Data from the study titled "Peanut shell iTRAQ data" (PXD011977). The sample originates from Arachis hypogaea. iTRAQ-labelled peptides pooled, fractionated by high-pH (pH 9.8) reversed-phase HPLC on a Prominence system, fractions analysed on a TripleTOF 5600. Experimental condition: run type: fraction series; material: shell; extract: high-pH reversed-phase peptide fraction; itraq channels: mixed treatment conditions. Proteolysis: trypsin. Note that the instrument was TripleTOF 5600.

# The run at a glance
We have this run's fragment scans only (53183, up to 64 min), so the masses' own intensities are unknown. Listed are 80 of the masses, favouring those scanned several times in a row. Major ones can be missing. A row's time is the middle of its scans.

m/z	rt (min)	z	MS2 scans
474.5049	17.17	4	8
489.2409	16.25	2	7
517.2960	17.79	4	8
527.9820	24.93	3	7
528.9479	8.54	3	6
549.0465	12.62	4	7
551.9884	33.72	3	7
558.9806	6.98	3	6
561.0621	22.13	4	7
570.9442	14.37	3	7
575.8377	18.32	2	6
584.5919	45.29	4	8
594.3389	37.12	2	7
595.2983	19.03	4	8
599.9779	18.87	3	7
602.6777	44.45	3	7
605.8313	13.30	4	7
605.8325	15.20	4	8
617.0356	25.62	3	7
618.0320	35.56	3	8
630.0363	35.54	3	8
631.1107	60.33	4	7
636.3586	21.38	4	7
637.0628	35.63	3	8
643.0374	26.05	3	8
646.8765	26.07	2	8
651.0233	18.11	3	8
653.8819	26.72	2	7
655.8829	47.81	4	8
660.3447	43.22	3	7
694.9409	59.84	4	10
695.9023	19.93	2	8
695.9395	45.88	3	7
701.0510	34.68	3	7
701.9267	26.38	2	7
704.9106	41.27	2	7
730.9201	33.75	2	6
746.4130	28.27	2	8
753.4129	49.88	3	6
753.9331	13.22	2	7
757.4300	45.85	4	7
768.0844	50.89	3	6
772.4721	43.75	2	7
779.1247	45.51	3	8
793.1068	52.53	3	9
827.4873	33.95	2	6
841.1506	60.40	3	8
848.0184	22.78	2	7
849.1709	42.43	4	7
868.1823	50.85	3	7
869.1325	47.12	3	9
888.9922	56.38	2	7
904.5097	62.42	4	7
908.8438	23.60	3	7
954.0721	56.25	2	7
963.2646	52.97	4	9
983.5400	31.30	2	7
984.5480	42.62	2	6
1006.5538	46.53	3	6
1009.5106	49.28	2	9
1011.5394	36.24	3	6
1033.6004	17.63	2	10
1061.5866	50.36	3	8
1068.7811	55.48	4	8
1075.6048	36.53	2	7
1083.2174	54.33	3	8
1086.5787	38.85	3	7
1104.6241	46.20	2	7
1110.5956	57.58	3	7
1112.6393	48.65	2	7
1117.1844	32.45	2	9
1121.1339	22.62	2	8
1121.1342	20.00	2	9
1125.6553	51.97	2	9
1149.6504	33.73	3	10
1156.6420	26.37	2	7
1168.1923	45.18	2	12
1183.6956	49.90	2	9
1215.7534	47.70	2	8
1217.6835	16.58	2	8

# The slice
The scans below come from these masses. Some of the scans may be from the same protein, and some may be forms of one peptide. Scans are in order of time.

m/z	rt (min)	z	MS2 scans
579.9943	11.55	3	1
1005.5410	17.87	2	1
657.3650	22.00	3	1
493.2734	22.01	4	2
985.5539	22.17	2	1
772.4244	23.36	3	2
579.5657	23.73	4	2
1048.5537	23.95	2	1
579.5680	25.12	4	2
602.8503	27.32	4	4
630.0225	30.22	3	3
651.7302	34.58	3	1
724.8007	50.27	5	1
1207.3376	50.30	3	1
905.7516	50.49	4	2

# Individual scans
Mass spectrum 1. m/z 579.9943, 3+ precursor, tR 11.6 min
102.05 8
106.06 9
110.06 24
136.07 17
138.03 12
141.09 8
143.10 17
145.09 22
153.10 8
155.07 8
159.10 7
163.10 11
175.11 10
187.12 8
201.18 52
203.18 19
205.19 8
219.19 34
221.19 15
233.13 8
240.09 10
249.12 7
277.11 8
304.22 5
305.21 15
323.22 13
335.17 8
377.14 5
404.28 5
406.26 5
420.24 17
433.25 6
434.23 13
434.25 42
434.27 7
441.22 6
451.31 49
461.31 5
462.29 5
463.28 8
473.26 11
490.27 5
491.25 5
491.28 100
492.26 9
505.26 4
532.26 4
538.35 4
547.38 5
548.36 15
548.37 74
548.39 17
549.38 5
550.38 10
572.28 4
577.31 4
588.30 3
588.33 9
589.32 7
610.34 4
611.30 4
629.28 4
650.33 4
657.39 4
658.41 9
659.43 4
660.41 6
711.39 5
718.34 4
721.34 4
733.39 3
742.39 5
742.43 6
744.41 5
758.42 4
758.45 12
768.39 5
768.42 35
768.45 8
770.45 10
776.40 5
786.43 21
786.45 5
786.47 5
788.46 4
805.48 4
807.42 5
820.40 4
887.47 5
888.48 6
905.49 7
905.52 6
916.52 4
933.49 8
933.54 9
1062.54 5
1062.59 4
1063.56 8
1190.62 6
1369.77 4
Interpretation: (itraq8)-EGPPTFEQPK(itraq8)
P(correct): 99%
Source protein: Ribulose bisphosphate carboxylase/oxygenase activase, chloroplastic (Ahy_B07g087748, A0A444YCV9)
Labelled peaks: 406.26 -> a1, 434.25 -> b1, 451.31 -> y1, 463.28 -> a2, 473.26 -> b2-H2O, 491.28 -> b2, 548.37 -> y2, 588.33 -> b3, 768.42 -> b5-H2O, 786.43 -> b5, 805.48 -> y4, 933.49 -> b6, 1062.54 -> b7, 1190.62 -> b8

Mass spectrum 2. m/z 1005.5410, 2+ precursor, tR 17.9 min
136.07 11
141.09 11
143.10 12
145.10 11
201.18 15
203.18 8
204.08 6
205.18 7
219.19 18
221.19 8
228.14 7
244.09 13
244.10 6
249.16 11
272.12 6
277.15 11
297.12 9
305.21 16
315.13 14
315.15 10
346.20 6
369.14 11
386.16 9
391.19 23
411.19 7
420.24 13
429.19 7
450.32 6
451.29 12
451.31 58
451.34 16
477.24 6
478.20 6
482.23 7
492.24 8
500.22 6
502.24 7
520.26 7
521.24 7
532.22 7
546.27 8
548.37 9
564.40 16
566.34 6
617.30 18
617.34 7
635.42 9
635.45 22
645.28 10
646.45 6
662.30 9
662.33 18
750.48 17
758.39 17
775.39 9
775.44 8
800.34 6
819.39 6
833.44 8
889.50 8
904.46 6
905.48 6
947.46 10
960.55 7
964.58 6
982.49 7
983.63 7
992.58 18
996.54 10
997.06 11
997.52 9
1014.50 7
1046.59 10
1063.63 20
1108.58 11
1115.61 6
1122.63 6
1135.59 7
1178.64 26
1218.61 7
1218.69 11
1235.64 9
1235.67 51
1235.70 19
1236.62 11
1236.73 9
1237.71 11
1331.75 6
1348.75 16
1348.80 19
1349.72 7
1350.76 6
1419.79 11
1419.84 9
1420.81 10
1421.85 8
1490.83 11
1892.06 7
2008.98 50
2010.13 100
Interpretation: YLNEAALGDANQDAIK(itraq8)
P(correct): 99%
Source protein: Ribulose bisphosphate carboxylase/oxygenase activase, chloroplastic (Ahy_B07g087748, A0A444YCV9)
Labelled peaks: 249.16 -> a2, 272.12 -> int. EAA, 277.15 -> b2, 305.21 -> whole tag, 391.19 -> b3, 451.31 -> y1, 564.40 -> y2, 635.45 -> y3, 645.28 -> b6-NH3, 662.30 -> b6, 758.39 -> b7-NH3, 775.39 -> b7, 947.46 -> b9, 992.58 -> y6, 1046.59 -> y7-NH3, 1178.64 -> y8, 1218.61 -> y9-NH3, 1235.64 -> y9, 1348.75 -> y10, 1419.79 -> y11, 1490.83 -> y12

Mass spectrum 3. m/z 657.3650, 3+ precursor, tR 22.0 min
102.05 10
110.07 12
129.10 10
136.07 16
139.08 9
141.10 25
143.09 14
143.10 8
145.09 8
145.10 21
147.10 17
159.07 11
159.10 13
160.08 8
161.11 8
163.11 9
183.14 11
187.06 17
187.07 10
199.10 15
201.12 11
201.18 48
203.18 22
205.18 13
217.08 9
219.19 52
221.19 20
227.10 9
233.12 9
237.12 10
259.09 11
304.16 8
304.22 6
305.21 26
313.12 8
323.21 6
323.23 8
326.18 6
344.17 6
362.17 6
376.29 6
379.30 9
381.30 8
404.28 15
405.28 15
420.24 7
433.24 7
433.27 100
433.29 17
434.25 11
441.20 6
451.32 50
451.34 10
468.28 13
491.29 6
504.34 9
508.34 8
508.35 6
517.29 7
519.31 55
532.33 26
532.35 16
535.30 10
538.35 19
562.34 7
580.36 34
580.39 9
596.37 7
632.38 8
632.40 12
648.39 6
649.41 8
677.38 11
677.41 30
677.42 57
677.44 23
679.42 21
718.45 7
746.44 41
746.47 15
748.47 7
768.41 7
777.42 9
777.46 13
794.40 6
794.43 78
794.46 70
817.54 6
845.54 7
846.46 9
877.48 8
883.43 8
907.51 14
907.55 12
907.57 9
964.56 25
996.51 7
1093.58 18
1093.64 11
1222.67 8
Interpretation: (itraq8)-QVFDLGEEAPEK(itraq8)
P(correct): 99%
Source protein: Diacylglycerol kinase (Ahy_A08g039720, A0A445BX33)
Labelled peaks: 305.21 -> whole tag, 362.17 -> int. VFD, 405.28 -> a1, 433.27 -> b1, 451.32 -> y1, 504.34 -> a2, 532.35 -> b2, 580.36 -> y2, 677.42 -> y3, 679.42 -> b3, 777.42 -> b4-NH3, 794.43 -> b4, 877.48 -> y5, 907.51 -> b5, 964.56 -> b6, 1093.58 -> b7

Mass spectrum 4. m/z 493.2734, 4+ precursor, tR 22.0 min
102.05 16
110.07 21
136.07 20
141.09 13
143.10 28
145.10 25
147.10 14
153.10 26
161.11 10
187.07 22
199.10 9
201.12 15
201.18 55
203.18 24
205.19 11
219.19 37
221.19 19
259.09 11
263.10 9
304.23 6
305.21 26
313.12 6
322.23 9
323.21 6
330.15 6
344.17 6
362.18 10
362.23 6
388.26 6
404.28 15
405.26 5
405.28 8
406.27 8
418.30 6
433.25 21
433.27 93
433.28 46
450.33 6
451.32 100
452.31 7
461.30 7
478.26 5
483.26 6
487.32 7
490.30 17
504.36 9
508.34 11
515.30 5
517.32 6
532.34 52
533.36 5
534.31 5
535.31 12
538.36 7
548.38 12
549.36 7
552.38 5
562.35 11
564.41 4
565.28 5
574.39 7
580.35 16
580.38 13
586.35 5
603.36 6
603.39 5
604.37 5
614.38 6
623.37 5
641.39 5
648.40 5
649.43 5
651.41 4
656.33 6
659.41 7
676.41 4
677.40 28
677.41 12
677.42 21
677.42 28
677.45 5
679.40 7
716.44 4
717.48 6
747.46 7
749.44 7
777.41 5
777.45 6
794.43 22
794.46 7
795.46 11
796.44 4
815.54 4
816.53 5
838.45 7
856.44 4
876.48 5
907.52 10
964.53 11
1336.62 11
The same neutral mass as scan 3, at another charge and at about the same time. The peaks in common include scan 3's b1, b2, b3, b4, b5, y1, y2 and y3.
Interpretation: (itraq8)-QVFDLGEEAPEK(itraq8)
P(correct): 99%
Source protein: Diacylglycerol kinase (Ahy_A08g039720, A0A445BX33)
Labelled peaks: 305.21 -> whole tag, 405.28 -> a1, 433.27 -> b1, 451.32 -> y1, 515.30 -> b2-NH3, 532.34 -> b2, 562.35 -> y2-H2O, 580.35 -> y2, 651.41 -> a3, 659.41 -> y3-H2O, 677.41 -> y3, 679.40 -> b3, 777.41 -> b4-NH3, 794.43 -> b4, 907.52 -> b5, 964.53 -> b6

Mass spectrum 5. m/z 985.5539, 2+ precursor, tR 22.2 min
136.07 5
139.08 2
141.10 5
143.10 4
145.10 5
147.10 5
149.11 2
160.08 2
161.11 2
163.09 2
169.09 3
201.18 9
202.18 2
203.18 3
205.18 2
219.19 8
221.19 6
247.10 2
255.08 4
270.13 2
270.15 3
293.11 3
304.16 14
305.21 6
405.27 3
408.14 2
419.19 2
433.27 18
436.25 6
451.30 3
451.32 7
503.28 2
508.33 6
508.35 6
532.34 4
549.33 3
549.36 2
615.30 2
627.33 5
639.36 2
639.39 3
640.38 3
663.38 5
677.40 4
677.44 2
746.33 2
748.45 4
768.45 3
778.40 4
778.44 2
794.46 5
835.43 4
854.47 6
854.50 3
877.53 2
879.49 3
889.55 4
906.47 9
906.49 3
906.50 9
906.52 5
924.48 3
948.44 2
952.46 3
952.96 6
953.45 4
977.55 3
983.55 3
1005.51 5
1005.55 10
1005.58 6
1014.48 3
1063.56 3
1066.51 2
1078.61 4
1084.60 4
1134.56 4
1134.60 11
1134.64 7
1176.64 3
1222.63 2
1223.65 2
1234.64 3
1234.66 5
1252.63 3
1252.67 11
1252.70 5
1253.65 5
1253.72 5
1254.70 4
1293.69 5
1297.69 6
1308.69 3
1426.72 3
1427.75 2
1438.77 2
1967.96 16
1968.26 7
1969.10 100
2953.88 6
Same neutral mass as scan 3, at another charge and at about the same time. Recurring here: scan 3's b1, b2 and y1.
Interpretation: (itraq8)-QVFDLGEEAPEK(itraq8)
P(correct): 90%
Source protein: Diacylglycerol kinase (Ahy_A08g039720, A0A445BX33)
Labelled peaks: 405.27 -> a1, 433.27 -> b1, 451.32 -> y1, 532.34 -> b2, 748.45 -> y4, 1063.56 -> y7, 1176.64 -> y8, 1222.63 -> b8

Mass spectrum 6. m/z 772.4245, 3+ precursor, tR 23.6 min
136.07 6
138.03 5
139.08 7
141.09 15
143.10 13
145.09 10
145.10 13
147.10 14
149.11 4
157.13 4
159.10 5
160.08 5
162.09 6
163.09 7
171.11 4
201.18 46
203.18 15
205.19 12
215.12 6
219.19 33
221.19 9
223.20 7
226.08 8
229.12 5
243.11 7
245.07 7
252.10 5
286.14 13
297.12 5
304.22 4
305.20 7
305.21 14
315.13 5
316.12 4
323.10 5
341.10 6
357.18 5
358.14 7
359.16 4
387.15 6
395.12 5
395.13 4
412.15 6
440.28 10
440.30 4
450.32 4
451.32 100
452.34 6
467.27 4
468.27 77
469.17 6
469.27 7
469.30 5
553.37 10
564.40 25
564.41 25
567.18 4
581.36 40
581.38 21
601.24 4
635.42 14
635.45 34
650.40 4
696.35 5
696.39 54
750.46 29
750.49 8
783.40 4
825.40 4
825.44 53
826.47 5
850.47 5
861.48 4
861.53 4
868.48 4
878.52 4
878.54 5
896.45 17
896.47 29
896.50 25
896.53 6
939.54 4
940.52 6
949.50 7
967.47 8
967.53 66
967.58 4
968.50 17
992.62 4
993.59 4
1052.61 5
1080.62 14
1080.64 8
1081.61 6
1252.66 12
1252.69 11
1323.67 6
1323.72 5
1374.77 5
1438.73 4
Relative to scan 2, the neutral mass is about 305.18 Da heavier. Shared peaks include scan 2's y1 and y2. Moved by the same mass: scan 2's b3 to 696.39, b9 to 1252.66.
Interpretation: (itraq8)-YLN(deam)EAALGDANQDAIK(itraq8)
P(correct): 99%
Source protein: Ribulose bisphosphate carboxylase/oxygenase activase, chloroplastic (Ahy_B07g087748, A0A444YCV9)
Labelled peaks: 286.14 -> int. LGD, 305.21 -> whole tag, 315.13 -> int. QDA, 387.15 -> int. N(deam)EAA, 440.28 -> a1, 451.32 -> y1, 468.27 -> b1, 553.37 -> a2, 564.40 -> y2, 581.36 -> b2, 696.39 -> b3, 750.46 -> y4, 825.44 -> b4, 861.48 -> y5-NH3, 878.52 -> y5, 896.47 -> b5, 949.50 -> b6-H2O, 1252.66 -> b9, 1323.67 -> b10

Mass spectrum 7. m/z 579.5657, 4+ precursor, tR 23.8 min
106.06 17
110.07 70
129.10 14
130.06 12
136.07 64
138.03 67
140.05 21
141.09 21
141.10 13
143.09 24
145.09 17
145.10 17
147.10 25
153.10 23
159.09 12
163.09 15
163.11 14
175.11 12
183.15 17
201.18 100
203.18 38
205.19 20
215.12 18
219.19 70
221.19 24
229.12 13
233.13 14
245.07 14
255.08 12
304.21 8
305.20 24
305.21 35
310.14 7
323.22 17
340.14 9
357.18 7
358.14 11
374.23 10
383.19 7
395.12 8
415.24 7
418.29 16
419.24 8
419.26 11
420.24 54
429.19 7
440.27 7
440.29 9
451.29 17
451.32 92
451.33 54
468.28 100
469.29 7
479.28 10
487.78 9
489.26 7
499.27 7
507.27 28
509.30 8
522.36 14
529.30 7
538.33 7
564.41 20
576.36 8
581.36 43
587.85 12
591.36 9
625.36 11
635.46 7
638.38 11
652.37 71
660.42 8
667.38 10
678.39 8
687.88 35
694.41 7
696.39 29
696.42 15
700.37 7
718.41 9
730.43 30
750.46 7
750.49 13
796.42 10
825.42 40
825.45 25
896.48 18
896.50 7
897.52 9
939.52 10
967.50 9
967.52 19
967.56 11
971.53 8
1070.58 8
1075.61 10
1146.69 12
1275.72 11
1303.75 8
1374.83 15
The same neutral mass as scan 6, at another charge and at about the same time. The peaks in common include scan 6's b1, b2, b3, b5, y1, y2 and y4.
Interpretation: (itraq8)-YLN(deam)EAALGDANQDAIK(itraq8)
P(correct): 99%
Source protein: Ribulose bisphosphate carboxylase/oxygenase activase, chloroplastic (Ahy_B07g087748, A0A444YCV9)
Labelled peaks: 305.21 -> whole tag, 440.27 -> a1, 451.32 -> y1, 468.28 -> b1, 487.78 -> y6-H2O 2+, 564.41 -> y2, 581.36 -> b2, 696.39 -> b3, 750.46 -> y4, 825.42 -> b4, 896.48 -> b5, 967.50 -> b6

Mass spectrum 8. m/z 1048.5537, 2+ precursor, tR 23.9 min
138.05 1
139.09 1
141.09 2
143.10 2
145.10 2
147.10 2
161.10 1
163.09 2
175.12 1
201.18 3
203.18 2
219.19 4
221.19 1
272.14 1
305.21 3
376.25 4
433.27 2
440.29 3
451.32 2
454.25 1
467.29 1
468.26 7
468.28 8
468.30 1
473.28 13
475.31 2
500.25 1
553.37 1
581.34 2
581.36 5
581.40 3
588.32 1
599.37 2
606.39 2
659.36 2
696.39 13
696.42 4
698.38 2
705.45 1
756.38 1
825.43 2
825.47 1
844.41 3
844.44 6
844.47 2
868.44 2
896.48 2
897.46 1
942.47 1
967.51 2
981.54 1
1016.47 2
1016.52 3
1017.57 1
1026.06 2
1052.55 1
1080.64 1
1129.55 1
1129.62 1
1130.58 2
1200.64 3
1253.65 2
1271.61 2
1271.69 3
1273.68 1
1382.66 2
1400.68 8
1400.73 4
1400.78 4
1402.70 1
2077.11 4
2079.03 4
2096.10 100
Interpretation: (itraq8)-YLN(deam)EAALGDANADAINR
P(correct): 99%
Source protein: a variant or close relative of Ribulose bisphosphate carboxylase/oxygenase activase, chloroplastic (Ahy_B07g087748, A0A444YCV9)
Labelled peaks: 175.12 -> y1, 440.29 -> a1, 468.28 -> b1, 473.28 -> y4, 553.37 -> a2, 581.36 -> b2, 588.32 -> y5, 659.36 -> y6, 696.39 -> b3, 825.43 -> b4, 844.44 -> y8, 896.48 -> b5, 967.51 -> b6, 1016.47 -> y10, 1129.55 -> y11, 1253.65 -> y13-H2O, 1271.61 -> y13, 1382.66 -> y14-H2O, 1400.68 -> y14

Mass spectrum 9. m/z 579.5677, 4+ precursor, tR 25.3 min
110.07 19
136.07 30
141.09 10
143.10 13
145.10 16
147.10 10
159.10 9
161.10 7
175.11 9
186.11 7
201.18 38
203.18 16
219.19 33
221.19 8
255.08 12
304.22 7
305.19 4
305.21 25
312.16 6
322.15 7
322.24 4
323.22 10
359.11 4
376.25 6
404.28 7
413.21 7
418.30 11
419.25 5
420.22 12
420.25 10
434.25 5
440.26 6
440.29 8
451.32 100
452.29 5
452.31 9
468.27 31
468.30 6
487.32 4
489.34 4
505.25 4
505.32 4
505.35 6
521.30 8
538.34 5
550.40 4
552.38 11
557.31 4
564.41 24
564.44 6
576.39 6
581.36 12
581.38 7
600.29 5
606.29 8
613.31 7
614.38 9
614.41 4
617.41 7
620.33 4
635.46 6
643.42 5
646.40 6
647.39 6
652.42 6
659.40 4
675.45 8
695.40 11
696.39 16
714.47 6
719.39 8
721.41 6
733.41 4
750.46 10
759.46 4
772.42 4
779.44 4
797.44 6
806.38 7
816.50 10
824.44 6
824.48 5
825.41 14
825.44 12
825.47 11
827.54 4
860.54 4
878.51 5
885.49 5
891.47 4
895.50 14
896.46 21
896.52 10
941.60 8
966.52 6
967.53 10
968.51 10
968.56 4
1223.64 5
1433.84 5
Same precursor as scan 7. Recurring here: that scan's b1, b2, b3, b5, y1, y2 and y4.
Interpretation: (itraq8)-YLN(deam)EAALGDANQDAIK(itraq8)
P(correct): 95%
Source protein: Ribulose bisphosphate carboxylase/oxygenase activase, chloroplastic (Ahy_B07g087748, A0A444YCV9)
Labelled peaks: 305.21 -> whole tag, 440.29 -> a1, 451.32 -> y1, 468.27 -> b1, 564.41 -> y2, 581.36 -> b2, 696.39 -> b3, 750.46 -> y4, 772.42 -> precursor 3+, 825.44 -> b4, 878.51 -> y5, 896.46 -> b5

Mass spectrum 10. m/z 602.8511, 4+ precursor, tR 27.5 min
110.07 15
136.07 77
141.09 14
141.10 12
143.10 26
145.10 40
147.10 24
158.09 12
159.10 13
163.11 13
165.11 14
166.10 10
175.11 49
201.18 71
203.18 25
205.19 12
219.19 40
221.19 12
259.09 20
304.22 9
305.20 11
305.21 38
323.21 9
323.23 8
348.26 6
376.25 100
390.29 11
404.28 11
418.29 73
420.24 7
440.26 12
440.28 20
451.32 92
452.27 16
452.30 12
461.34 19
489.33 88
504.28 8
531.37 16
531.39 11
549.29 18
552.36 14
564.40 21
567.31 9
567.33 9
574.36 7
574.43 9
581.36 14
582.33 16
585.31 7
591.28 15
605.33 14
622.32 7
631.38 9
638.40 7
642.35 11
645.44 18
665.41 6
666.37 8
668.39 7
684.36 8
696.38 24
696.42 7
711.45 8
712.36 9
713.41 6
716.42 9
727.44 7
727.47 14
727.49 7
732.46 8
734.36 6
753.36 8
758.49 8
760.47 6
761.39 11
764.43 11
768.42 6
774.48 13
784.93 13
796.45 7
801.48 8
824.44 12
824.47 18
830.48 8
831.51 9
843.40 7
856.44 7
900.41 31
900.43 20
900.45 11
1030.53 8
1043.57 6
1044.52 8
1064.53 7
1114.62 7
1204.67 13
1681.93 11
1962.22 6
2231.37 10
Interpretation: (itraq8)-LAREIEGC(cam)VHVLYLK(itraq8)
P(correct): 99%
Source protein: Uncharacterized protein (DS421_19g650190, A0A6B9V673)
Labelled peaks: 323.21 -> b3 2+, 418.29 -> b1, 451.32 -> y1, 461.34 -> a2, 489.33 -> b2, 564.40 -> y2, 645.44 -> b3, 668.39 -> y8 2+, 727.47 -> y3, 774.48 -> b4, 784.93 -> b11 2+, 1681.93 -> b12

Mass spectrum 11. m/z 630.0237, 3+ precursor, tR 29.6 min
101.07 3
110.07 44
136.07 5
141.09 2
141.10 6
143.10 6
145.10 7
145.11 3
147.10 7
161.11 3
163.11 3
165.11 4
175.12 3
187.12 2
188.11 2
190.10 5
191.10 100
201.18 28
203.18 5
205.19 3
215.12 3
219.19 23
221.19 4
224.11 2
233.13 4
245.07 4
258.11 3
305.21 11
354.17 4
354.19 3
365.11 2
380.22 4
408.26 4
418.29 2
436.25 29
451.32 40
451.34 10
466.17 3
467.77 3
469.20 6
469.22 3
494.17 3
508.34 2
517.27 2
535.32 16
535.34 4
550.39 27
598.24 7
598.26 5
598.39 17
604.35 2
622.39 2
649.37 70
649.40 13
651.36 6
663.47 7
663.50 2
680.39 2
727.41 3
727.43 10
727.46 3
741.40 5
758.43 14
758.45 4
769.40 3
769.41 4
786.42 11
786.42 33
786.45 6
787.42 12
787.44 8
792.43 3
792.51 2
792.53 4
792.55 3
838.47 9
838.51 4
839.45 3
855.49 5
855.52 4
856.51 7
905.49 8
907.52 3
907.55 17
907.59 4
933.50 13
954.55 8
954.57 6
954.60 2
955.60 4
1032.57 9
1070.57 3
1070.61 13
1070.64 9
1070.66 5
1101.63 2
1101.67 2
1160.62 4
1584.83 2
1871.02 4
Interpretation: unidentified

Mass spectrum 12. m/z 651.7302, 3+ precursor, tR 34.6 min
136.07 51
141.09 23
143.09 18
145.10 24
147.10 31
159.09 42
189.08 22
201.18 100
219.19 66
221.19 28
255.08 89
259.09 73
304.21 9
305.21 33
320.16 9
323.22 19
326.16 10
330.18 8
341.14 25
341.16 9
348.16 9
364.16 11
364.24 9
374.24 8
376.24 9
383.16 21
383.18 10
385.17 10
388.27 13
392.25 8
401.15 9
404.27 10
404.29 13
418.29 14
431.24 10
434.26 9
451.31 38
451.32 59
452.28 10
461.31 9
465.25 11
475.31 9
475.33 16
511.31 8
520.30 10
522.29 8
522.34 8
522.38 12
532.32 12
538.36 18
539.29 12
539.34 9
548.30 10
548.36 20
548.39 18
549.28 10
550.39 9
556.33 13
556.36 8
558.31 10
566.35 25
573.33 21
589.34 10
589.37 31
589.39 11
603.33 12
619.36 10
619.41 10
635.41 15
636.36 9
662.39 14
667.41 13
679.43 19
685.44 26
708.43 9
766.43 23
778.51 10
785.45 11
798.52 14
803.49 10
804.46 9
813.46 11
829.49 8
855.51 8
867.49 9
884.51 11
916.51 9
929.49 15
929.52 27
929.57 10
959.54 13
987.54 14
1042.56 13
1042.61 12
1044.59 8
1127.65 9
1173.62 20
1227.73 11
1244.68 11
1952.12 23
Interpretation: (itraq8)-VANPQDILIFSK(itraq8)
P(correct): 90%
Source protein: Double-strand break repair protein (Ahy_A08g040181, A0A445BZ25)
Labelled peaks: 404.29 -> b1, 451.32 -> y1, 538.36 -> y2, 589.37 -> b3, 667.41 -> y3-H2O, 685.44 -> y3, 798.52 -> y4, 929.49 -> b6, 1042.56 -> b7

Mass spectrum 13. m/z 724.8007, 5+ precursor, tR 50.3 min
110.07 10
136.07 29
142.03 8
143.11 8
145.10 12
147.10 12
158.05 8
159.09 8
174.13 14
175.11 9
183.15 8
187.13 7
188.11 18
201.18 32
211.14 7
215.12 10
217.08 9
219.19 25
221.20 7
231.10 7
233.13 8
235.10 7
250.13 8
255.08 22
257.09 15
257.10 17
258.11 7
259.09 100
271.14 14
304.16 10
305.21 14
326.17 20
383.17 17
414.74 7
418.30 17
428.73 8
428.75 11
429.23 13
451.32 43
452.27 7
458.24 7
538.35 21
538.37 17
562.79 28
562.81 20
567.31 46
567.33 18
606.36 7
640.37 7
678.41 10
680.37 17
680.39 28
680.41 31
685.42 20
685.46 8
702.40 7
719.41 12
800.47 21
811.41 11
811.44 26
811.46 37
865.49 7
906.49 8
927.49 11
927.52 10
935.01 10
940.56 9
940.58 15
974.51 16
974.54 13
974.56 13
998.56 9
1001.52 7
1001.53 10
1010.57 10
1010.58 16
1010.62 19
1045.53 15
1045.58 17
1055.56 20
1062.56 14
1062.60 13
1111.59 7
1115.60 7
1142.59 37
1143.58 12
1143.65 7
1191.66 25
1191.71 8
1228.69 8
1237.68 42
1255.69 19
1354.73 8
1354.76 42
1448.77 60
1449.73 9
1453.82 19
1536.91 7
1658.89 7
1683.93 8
Interpretation: (itraq8)-IWDHAAGSIVVTEAGGIVTDAAGNPLDFSK(itraq8)
P(correct): 99%
Source protein: 3'(2'),5'-bisphosphate nucleotidase (Ahy_B03g062042, A0A444ZSZ3)
Labelled peaks: 159.09 -> W immonium, 258.11 -> int. EAG, 305.21 -> whole tag, 326.17 -> int. PLD, 418.30 -> b1, 428.73 -> b4 2+, 429.23 -> int. VVTE, 451.32 -> y1, 538.35 -> y2, 562.79 -> b8-H2O 2+, 562.81 -> y7 2+, 685.42 -> y3, 719.41 -> b3, 811.41 -> y13-NH3 2+, 906.49 -> b15 2+, 927.49 -> b5, 935.01 -> b16 2+, 1010.58 -> y6, 1055.56 -> b7, 1142.59 -> b8, 1237.68 -> b9-H2O, 1255.69 -> b9, 1354.73 -> b10, 1453.82 -> b11, 1683.93 -> b13

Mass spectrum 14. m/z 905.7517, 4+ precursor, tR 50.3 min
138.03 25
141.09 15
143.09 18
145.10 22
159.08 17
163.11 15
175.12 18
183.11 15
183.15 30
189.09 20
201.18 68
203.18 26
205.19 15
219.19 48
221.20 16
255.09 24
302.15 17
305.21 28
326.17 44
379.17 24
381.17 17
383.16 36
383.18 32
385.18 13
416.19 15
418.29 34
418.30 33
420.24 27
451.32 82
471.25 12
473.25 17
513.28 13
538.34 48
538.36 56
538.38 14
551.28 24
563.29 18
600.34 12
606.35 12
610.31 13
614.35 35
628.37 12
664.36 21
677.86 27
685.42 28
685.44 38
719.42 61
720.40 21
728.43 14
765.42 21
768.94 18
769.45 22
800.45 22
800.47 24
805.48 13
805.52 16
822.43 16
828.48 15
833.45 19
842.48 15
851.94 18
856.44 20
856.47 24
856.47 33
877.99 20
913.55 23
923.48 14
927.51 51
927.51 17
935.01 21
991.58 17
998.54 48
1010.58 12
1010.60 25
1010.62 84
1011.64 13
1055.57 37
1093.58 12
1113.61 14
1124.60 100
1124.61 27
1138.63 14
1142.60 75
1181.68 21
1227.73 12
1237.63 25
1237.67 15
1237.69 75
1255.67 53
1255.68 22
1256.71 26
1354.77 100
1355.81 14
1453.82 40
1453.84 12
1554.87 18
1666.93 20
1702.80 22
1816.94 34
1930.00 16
The same neutral mass as scan 13, at another charge and at about the same time. The peaks in common include scan 13's b8, b9, b11, b16 2+, y1, y2, y3 and y6.
Interpretation: (itraq8)-IWDHAAGSIVVTEAGGIVTDAAGNPLDFSK(itraq8)
P(correct): 99%
Source protein: 3'(2'),5'-bisphosphate nucleotidase (Ahy_B03g062042, A0A444ZSZ3)
Labelled peaks: 305.21 -> whole tag, 418.29 -> b1, 451.32 -> y1, 538.34 -> y2, 677.86 -> b10 2+, 685.42 -> y3, 719.42 -> b3, 768.94 -> b12-H2O 2+, 769.45 -> b12-H2O 2+ isotope, 800.45 -> y4, 833.45 -> b13-H2O 2+, 856.47 -> b4, 877.99 -> b14 2+, 927.51 -> b5, 935.01 -> b16 2+, 998.54 -> b6, 1010.58 -> y6, 1055.57 -> b7, 1124.60 -> b8-H2O, 1124.61 -> y7, 1142.60 -> b8, 1237.67 -> b9-H2O, 1255.67 -> b9, 1354.77 -> b10, 1453.82 -> b11, 1554.87 -> b12

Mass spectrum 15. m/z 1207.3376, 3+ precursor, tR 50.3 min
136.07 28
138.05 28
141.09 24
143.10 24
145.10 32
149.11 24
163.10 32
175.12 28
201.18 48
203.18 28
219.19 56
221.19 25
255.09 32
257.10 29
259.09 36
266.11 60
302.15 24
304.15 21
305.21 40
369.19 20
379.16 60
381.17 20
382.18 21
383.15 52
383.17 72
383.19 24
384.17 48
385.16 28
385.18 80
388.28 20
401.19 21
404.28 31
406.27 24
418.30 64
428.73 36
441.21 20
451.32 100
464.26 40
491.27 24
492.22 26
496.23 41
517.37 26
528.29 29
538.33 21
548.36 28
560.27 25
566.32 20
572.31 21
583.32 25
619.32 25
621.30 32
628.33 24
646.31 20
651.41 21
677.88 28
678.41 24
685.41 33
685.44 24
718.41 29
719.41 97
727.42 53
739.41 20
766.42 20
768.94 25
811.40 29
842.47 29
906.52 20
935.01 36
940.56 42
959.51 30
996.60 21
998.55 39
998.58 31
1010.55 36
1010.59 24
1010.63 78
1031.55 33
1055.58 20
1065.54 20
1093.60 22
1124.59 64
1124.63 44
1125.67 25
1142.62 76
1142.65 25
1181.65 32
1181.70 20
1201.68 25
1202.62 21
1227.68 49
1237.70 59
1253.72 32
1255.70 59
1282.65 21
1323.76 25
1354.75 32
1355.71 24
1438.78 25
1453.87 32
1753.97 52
The same neutral mass as scan 14, at another charge and at about the same time. The peaks in common include that scan's b8, b9, b10, b16 2+, y1, y3, y6 and y7.
Interpretation: (itraq8)-IWDHAAGSIVVTEAGGIVTDAAGNPLDFSK(itraq8)
P(correct): 99%
Source protein: 3'(2'),5'-bisphosphate nucleotidase (Ahy_B03g062042, A0A444ZSZ3)
Labelled peaks: 418.30 -> b1, 428.73 -> b4 2+, 451.32 -> y1, 464.26 -> b5 2+, 528.29 -> b7 2+, 628.33 -> b9 2+, 677.88 -> b10 2+, 685.41 -> y3, 718.41 -> b11-H2O 2+, 719.41 -> b3, 727.42 -> b11 2+, 768.94 -> b12-H2O 2+, 842.47 -> b13 2+, 935.01 -> b16 2+, 998.55 -> b6, 1010.59 -> y6, 1055.58 -> b7, 1124.59 -> b8-H2O, 1124.63 -> y7, 1142.62 -> b8, 1181.65 -> y8, 1227.68 -> a9, 1255.70 -> b9, 1323.76 -> y10, 1354.75 -> b10, 1438.78 -> y11

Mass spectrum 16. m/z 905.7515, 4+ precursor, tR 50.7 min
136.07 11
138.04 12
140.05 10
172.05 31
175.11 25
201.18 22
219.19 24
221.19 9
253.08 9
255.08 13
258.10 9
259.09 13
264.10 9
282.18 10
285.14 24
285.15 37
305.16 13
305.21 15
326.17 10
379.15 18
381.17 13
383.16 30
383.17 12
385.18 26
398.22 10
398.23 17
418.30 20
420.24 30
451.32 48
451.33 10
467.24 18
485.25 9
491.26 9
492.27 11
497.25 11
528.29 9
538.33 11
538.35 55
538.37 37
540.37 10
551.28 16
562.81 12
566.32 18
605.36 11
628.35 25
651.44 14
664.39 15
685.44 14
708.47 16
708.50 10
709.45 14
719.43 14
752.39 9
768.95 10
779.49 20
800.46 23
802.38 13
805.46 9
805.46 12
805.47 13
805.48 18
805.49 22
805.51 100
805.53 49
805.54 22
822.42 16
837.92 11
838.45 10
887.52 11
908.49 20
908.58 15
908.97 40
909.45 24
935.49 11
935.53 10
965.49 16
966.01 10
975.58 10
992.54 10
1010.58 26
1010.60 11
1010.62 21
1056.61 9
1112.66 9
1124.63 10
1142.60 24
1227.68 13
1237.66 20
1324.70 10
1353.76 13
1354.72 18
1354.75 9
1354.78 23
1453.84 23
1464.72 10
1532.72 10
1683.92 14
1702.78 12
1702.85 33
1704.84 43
Same precursor as scan 14 and at about the same time. Shared peaks include scan 14's b8, b10, b11, y1, y2, y4, y6 and y7.
Interpretation: (itraq8)-IWDHAAGSIVVTEAGGIVTDAAGNPLDFSK(itraq8)
P(correct): 90%
Source protein: 3'(2'),5'-bisphosphate nucleotidase (Ahy_B03g062042, A0A444ZSZ3)
Labelled peaks: 418.30 -> b1, 451.32 -> y1, 528.29 -> b7 2+, 538.35 -> y2, 562.81 -> y7 2+, 628.35 -> b9 2+, 768.95 -> b12-H2O 2+, 800.46 -> y4, 838.45 -> b4-H2O, 1010.58 -> y6, 1124.63 -> y7, 1142.60 -> b8, 1237.66 -> b9-H2O, 1354.75 -> b10, 1453.84 -> b11, 1683.92 -> b13

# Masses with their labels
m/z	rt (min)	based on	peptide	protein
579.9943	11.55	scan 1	(itraq8)-EGPPTFEQPK(itraq8)	Ribulose bisphosphate carboxylase/oxygenase activase, chloroplastic (A0A444YCV9)
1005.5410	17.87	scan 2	YLNEAALGDANQDAIK(itraq8)	Ribulose bisphosphate carboxylase/oxygenase activase, chloroplastic (A0A444YCV9)
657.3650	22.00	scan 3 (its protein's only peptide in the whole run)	(itraq8)-QVFDLGEEAPEK(itraq8)	Diacylglycerol kinase (A0A445BX33) (rests on one peptide)
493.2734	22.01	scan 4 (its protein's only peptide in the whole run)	(itraq8)-QVFDLGEEAPEK(itraq8)	Diacylglycerol kinase (A0A445BX33) (rests on one peptide)
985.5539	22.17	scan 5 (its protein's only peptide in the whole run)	(itraq8)-QVFDLGEEAPEK(itraq8)	Diacylglycerol kinase (A0A445BX33) (rests on one peptide)
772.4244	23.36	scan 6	(itraq8)-YLN(deam)EAALGDANQDAIK(itraq8)	Ribulose bisphosphate carboxylase/oxygenase activase, chloroplastic (A0A444YCV9)
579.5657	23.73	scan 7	(itraq8)-YLN(deam)EAALGDANQDAIK(itraq8)	Ribulose bisphosphate carboxylase/oxygenase activase, chloroplastic (A0A444YCV9)
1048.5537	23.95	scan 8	(itraq8)-YLN(deam)EAALGDANADAINR	a variant or close relative of Ribulose bisphosphate carboxylase/oxygenase activase, chloroplastic (A0A444YCV9)
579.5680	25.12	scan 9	(itraq8)-YLN(deam)EAALGDANQDAIK(itraq8)	Ribulose bisphosphate carboxylase/oxygenase activase, chloroplastic (A0A444YCV9)
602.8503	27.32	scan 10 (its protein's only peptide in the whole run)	(itraq8)-LAREIEGC(cam)VHVLYLK(itraq8)	Uncharacterized protein (A0A6B9V673) (rests on one peptide)
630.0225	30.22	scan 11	unlabelled	-
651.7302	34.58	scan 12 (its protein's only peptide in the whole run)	(itraq8)-VANPQDILIFSK(itraq8)	Double-strand break repair protein (A0A445BZ25) (rests on one peptide)
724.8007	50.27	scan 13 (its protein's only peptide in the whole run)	(itraq8)-IWDHAAGSIVVTEAGGIVTDAAGNPLDFSK(itraq8)	3'(2'),5'-bisphosphate nucleotidase (A0A444ZSZ3) (rests on one peptide)
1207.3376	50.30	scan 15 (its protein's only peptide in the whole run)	(itraq8)-IWDHAAGSIVVTEAGGIVTDAAGNPLDFSK(itraq8)	3'(2'),5'-bisphosphate nucleotidase (A0A444ZSZ3) (rests on one peptide)
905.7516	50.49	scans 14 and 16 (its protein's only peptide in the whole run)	(itraq8)-IWDHAAGSIVVTEAGGIVTDAAGNPLDFSK(itraq8)	3'(2'),5'-bisphosphate nucleotidase (A0A444ZSZ3) (rests on one peptide)

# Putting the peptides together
- Scans 1, 2, 6, 7, 8 and 9: 3 peptides of Ribulose bisphosphate carboxylase/oxygenase activase, chloroplastic (Ahy_B07g087748, A0A444YCV9) or of its close relatives.